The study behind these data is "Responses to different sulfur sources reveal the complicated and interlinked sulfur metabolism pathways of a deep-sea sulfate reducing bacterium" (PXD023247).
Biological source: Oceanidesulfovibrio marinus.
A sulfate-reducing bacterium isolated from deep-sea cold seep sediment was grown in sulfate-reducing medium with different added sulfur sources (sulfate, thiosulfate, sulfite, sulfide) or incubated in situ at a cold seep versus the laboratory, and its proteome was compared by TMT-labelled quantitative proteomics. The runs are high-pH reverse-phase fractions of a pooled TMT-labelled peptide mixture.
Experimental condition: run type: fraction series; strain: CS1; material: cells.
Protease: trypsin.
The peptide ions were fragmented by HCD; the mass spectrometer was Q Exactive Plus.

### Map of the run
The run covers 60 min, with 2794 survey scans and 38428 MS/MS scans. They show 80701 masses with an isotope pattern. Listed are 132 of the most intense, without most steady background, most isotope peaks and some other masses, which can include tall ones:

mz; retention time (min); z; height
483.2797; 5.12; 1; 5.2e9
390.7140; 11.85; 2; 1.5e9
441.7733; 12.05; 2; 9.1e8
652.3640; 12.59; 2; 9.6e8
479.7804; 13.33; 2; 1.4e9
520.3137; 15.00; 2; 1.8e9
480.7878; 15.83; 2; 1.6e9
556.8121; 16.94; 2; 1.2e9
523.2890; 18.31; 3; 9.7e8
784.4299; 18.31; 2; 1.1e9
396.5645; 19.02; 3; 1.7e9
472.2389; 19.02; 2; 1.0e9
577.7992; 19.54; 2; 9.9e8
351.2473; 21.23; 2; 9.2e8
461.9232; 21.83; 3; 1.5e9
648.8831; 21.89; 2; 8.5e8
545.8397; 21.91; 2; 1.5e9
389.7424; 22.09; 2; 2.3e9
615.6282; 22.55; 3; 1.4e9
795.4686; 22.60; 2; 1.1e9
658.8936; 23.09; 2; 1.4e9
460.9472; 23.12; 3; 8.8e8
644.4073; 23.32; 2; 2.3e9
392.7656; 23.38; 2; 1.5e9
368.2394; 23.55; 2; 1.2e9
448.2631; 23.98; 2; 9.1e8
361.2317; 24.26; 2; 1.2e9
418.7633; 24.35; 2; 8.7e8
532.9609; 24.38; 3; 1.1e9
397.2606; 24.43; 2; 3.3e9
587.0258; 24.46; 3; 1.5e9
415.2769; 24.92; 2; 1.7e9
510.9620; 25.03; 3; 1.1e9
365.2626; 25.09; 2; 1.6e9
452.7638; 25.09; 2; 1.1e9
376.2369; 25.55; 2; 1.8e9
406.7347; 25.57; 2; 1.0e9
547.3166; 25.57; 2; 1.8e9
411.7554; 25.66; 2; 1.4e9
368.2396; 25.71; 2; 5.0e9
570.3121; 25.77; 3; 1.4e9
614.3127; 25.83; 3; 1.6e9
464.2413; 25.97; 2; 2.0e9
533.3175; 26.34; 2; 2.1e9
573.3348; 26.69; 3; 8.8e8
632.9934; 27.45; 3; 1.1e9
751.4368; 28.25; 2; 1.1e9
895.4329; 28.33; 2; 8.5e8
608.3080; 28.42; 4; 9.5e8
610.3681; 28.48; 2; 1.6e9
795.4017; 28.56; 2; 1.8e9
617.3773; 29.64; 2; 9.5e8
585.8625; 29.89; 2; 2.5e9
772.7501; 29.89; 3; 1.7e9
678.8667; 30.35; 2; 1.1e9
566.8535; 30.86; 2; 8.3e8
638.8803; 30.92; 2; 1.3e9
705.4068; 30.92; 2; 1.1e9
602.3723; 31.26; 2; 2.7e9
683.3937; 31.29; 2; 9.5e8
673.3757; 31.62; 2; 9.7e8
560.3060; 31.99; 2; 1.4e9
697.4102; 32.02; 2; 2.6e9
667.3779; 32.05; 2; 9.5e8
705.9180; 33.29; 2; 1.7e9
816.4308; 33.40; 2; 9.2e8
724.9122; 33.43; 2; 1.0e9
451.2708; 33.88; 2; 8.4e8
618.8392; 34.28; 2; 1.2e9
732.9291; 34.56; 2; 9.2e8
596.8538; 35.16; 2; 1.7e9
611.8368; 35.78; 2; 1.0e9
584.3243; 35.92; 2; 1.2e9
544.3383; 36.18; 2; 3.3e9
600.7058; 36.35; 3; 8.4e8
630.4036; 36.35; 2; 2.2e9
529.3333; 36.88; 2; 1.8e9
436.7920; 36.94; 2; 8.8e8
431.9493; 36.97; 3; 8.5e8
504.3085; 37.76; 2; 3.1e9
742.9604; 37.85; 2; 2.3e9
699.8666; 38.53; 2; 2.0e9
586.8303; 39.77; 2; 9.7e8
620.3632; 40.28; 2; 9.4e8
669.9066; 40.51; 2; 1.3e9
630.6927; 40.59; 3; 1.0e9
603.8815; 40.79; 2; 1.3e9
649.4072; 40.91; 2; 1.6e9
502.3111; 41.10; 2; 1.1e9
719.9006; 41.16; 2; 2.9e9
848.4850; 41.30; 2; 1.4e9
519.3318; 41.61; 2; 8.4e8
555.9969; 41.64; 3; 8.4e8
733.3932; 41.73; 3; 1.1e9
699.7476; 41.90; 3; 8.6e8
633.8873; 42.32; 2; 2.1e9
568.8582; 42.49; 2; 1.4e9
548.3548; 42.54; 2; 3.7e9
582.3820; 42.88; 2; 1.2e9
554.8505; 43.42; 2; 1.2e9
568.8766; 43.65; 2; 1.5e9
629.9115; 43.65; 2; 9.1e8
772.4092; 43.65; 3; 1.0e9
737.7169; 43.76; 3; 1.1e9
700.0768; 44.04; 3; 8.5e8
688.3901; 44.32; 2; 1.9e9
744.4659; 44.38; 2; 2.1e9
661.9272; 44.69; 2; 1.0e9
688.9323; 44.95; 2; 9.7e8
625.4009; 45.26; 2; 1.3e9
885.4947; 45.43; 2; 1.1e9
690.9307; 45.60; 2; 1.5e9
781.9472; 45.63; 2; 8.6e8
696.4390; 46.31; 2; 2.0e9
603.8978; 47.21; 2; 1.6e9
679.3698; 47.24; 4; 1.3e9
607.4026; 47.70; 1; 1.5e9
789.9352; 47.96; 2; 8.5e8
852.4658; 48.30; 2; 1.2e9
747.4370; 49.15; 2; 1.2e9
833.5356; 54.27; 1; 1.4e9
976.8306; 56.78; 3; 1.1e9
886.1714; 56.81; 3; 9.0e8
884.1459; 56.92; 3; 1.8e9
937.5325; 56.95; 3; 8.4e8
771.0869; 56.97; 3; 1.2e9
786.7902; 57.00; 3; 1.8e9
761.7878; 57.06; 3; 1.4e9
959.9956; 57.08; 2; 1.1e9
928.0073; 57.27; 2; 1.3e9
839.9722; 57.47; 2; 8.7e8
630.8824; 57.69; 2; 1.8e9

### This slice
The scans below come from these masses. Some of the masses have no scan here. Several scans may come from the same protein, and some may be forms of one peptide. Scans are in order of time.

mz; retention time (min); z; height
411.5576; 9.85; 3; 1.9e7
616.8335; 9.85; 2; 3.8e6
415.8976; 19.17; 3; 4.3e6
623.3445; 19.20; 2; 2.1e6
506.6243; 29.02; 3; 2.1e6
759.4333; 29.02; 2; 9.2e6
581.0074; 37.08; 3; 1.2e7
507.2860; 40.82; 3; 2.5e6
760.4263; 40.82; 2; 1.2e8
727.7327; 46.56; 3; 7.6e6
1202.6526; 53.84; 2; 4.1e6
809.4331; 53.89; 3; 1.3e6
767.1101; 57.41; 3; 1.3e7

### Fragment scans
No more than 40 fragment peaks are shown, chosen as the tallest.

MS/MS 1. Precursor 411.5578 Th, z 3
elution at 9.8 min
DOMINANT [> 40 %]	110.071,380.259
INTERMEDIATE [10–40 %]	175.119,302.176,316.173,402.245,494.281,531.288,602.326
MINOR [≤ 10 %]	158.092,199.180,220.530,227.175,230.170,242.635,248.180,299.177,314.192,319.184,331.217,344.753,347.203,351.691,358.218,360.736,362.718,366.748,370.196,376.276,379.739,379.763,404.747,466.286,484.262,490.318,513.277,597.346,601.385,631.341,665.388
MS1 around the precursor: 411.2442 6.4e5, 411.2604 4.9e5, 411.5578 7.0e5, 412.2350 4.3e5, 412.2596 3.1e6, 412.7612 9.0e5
Fragment assignments:
110.07	imm(H)
494.28	b2
316.17	b3++
602.33	y6
402.25	y4
175.12	y1
531.29	y5
230.17	cleaved tag
331.22	b1
158.09	y1-NH3
466.29	a2
370.20	y7++
631.34	b3
351.69	b4++
513.28	y5-H2O
Candidate: [TMT6plex]-TYHAEGGIR (very strong, 99%)
Protein: DNA gyrase subunit B (gyrB, A0A6P1ZNB8)

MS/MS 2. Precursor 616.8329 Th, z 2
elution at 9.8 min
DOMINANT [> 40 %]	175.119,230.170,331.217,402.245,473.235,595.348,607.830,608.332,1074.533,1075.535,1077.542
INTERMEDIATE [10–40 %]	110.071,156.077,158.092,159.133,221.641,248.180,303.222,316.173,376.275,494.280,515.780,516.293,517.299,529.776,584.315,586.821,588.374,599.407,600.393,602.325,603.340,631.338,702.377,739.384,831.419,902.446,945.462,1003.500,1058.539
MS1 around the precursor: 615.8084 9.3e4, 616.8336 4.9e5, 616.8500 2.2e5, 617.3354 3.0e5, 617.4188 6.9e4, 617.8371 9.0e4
Same neutral mass as scan 1, at another charge and at about the same time. Recurring here: that scan's b1, b2, b3, y1, y4 and y6.
Fragment assignments:
175.12	y1
402.25	y4
230.17	cleaved tag
608.33	parent-H2O++ M+1
473.24	b7++
607.83	parent-H2O++
331.22	b1
831.42	b5
902.45	y8
631.34	b3
602.33	y6
110.07	imm(H)
739.38	y7
494.28	b2
584.32	y6-H2O
945.46	b7
529.78	b8++
1058.54	b8
303.22	a1
702.38	b4
158.09	y1-NH3
603.34	a3
Candidate: [TMT6plex]-TYHAEGGIR (very strong, 99%)
Protein: DNA gyrase subunit B (gyrB, A0A6P1ZNB8)

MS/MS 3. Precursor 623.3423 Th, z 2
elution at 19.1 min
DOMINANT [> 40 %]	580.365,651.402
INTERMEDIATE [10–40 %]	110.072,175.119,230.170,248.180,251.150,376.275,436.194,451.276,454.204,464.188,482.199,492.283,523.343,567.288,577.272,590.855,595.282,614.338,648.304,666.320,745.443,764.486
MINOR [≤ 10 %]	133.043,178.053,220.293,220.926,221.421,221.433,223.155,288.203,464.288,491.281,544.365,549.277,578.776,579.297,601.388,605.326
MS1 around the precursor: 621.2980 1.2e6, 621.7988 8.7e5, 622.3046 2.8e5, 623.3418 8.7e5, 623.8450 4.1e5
Fragment assignments:
651.40	y4
580.37	y3
614.34	parent-H2O++
764.49	y5
376.28	y1
110.07	imm(H)
464.19	b5-H2O
230.17	cleaved tag
482.20	b5
595.28	b6
451.28	y6++
567.29	a6
454.20	a5
251.15	int. HL
577.27	b6-H2O
523.34	y2
666.32	b7
648.30	b7-H2O
223.16	int. HL-CO
Candidate: EGGTHLAGFK[TMT6plex] (very strong, 99%)
Protein: DNA gyrase subunit B (gyrB, A0A6P1ZNB8)

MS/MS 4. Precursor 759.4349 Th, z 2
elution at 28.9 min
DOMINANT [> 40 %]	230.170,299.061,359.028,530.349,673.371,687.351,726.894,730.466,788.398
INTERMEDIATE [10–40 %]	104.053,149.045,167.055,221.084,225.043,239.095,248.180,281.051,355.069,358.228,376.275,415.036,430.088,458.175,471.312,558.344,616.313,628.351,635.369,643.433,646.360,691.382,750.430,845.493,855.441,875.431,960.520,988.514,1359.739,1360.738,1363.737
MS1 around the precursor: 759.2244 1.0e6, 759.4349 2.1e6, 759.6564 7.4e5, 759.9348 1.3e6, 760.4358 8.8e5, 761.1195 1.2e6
Fragment assignments:
788.40	b6
730.47	y5
530.35	y3
230.17	cleaved tag
673.37	b5
845.49	y6
376.28	y1
988.51	b8
750.43	parent-H2O++
358.23	b2
471.31	b3
875.43	b7
643.43	y4
558.34	b4
960.52	y7
Candidate: [TMT6plex]-GALSDN[Deamidated]SLPGK[TMT6plex] (very strong, 99%)
Protein: DNA gyrase subunit B (gyrB, A0A6P1ZNB8)

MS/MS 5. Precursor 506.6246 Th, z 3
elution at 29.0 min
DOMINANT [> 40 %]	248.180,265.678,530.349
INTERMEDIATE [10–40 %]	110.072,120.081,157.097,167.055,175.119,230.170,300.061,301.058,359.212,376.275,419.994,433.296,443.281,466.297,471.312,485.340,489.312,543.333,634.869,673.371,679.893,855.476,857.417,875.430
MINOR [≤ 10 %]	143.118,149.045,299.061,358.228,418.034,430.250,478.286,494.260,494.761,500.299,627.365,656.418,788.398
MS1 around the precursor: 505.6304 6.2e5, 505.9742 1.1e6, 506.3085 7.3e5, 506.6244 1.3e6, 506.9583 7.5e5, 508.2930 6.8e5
The same neutral mass as scan 4, in a different charge state and at about the same time. The peaks in common include scan 4's b2, b3, b5, b6, b7, y1 and y3.
Fragment assignments:
530.35	y3
265.68	y3++
433.30	y2
230.17	cleaved tag
376.28	y1
875.43	b7
857.42	b7-H2O
471.31	b3
673.37	b5
788.40	b6
358.23	b2
Candidate: [TMT6plex]-GALSDN[Deamidated]SLPGK[TMT6plex] (very strong, 99%)
Protein: DNA gyrase subunit B (gyrB, A0A6P1ZNB8)

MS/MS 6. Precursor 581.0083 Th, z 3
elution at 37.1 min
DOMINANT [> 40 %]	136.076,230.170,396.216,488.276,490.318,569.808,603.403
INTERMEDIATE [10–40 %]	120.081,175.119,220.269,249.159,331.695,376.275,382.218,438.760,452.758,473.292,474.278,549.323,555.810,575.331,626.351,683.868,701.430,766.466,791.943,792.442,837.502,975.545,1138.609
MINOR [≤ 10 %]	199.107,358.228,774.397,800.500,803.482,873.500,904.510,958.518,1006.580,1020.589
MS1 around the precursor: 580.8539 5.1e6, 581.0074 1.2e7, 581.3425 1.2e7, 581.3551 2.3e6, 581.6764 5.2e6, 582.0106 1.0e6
Fragment assignments:
490.32	y2
136.08	imm(Y)
488.28	b6++
603.40	y3
569.81	b7++
230.17	cleaved tag
396.22	b4++
376.28	y1
452.76	b5++
766.47	y4
975.55	b6
626.35	b8++
1138.61	b7
575.33	parent-NH3+++
120.08	imm(F)
837.50	y5
331.70	b3++
473.29	y2-NH3
958.52	b6-NH3
774.40	b4-NH3
904.51	b5
Candidate: [TMT6plex]-RFEELAYLNK[TMT6plex] (very strong, 99%)
Protein: DNA gyrase subunit B (gyrB, A0A6P1ZNB8)

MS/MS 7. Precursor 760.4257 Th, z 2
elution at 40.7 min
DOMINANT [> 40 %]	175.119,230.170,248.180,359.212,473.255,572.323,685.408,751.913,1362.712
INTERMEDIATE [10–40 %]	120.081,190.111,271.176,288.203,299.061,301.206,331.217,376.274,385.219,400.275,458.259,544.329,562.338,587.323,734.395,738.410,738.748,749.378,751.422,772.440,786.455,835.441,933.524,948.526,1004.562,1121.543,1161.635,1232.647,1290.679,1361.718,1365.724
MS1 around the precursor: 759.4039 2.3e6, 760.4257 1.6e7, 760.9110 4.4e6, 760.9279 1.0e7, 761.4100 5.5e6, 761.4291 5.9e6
Fragment assignments:
230.17	cleaved tag
175.12	y1
751.91	parent-NH3++
359.21	b1
685.41	b4
572.32	b3
473.26	b2
948.53	y8
544.33	a3
1161.64	y10
786.46	b5
835.44	y7
751.42	parent-H2O++
331.22	a1
734.40	y6
120.08	imm(F)
1004.56	b7
1232.65	b9
288.20	y2
933.52	b6
385.22	y3-NH3
271.18	y2-NH3
587.32	y5
Candidate: [TMT6plex]-ENVLTFANNIR (very strong, 99%)
Protein: DNA gyrase subunit B (gyrB, A0A6P1ZNB8)

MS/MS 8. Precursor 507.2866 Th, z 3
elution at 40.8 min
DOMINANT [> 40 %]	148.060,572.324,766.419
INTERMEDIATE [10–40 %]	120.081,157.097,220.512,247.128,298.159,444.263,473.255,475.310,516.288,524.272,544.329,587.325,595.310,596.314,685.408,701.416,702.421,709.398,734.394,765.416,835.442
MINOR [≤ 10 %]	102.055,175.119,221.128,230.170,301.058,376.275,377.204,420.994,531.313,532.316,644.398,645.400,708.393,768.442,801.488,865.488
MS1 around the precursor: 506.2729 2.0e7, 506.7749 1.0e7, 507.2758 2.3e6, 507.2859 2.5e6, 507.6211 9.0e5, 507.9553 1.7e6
The same neutral mass as scan 7, at another charge and at about the same time. The peaks in common include scan 7's b2, b3, b4, y1, y5, y6 and y7.
Fragment assignments:
572.32	b3
120.08	imm(F)
473.26	b2
587.33	y5
835.44	y7
516.29	y4
544.33	a3
734.39	y6
685.41	b4
175.12	y1
768.44	b5-H2O
102.06	imm(E)
230.17	cleaved tag
Candidate: [TMT6plex]-ENVLTFANNIR (very strong, 99%)
Protein: DNA gyrase subunit B (gyrB, A0A6P1ZNB8)

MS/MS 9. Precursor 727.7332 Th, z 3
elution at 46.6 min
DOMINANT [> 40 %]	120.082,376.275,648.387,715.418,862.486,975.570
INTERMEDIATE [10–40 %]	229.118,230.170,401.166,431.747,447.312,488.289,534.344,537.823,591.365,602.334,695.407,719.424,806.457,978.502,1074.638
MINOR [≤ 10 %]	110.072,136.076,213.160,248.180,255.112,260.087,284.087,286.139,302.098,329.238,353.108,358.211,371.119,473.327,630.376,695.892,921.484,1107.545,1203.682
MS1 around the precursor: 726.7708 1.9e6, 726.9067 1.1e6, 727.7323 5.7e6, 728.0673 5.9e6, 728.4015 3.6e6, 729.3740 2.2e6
Fragment assignments:
648.39	y5
862.49	b6
975.57	b7
120.08	imm(F)
376.28	y1
715.42	b5
591.37	y4
447.31	y2
230.17	cleaved tag
719.42	y6
534.34	y3
1074.64	b8
229.12	int. VE
602.33	b4
978.50	y9
806.46	y7
401.17	int. VEGD
1107.55	y10
1203.68	b9
921.48	y8
213.16	int. IV
302.10	int. EGD
284.09	int. EGD-H2O
630.38	y5-H2O
286.14	int. VEG
260.09	int. GDS
Candidate: [TMT6plex]-GVSELFIVEGDSAGGSAK[TMT6plex] (very strong, 99%)
Protein: DNA gyrase subunit B (gyrB, A0A6P1ZNB8)

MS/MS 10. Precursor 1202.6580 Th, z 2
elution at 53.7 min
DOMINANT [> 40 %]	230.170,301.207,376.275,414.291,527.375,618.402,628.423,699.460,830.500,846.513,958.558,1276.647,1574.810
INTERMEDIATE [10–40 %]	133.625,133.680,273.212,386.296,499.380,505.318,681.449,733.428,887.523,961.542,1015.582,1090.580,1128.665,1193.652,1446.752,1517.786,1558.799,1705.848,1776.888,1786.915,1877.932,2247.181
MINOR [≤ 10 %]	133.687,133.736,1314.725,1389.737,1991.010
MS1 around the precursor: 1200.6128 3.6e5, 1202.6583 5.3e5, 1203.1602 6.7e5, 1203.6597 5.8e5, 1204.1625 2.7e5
Fragment assignments:
527.38	b3
618.40	y3
414.29	b2
699.46	b5
376.28	y1
830.50	b6
628.42	b4
230.17	cleaved tag
301.21	b1
1276.65	y9
1574.81	y13
846.51	y5
958.56	b8
887.52	b7
1446.75	y11
1128.67	b10
505.32	y2
1015.58	b9
1877.93	y16
1193.65	parent-H2O++
733.43	y4
1705.85	y14
681.45	b5-H2O
1786.92	b16
1776.89	y15
1090.58	y7
961.54	y6
499.38	a3
386.30	a2
1558.80	b14
273.21	a1
1517.79	y12
1991.01	y17
1389.74	y10
1314.73	b12
Candidate: [TMT6plex]-ALITAMGAGIGEEDLDLEK[TMT6plex] (very strong, 99%)
Protein: DNA gyrase subunit B (gyrB, A0A6P1ZNB8)

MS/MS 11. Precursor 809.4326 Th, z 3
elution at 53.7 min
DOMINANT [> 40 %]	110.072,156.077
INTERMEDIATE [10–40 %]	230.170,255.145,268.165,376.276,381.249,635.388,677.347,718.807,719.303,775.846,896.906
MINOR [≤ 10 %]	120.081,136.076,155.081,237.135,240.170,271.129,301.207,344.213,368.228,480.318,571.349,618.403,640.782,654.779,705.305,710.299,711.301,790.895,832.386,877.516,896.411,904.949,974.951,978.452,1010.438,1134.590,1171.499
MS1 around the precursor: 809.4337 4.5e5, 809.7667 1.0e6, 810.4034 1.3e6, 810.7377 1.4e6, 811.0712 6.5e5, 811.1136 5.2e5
Fragment assignments: -
Candidate: no peptide assigned

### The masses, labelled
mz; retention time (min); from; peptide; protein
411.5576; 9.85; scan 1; [TMT6plex]-TYHAEGGIR; gyrB
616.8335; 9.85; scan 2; [TMT6plex]-TYHAEGGIR; gyrB
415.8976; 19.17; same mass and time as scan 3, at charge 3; EGGTHLAGFK[TMT6plex]; gyrB
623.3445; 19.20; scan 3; EGGTHLAGFK[TMT6plex]; gyrB
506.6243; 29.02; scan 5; [TMT6plex]-GALSDN[Deamidated]SLPGK[TMT6plex]; gyrB
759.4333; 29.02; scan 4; [TMT6plex]-GALSDN[Deamidated]SLPGK[TMT6plex]; gyrB
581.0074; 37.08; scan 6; [TMT6plex]-RFEELAYLNK[TMT6plex]; gyrB
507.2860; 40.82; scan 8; [TMT6plex]-ENVLTFANNIR; gyrB
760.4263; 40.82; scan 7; [TMT6plex]-ENVLTFANNIR; gyrB
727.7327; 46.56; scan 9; [TMT6plex]-GVSELFIVEGDSAGGSAK[TMT6plex]; gyrB
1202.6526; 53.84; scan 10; [TMT6plex]-ALITAMGAGIGEEDLDLEK[TMT6plex]; gyrB
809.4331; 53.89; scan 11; no label; -
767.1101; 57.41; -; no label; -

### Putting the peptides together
- Scans 1, 2, 3, 4, 5, 6, 7, 8, 9 and 10: 7 peptides of DNA gyrase subunit B (gyrB, A0A6P1ZNB8). These scans cover residues 191-200, 216-224, 264-274, 277-286, 396-406, 416-433 and 469-487 of its 799 residues.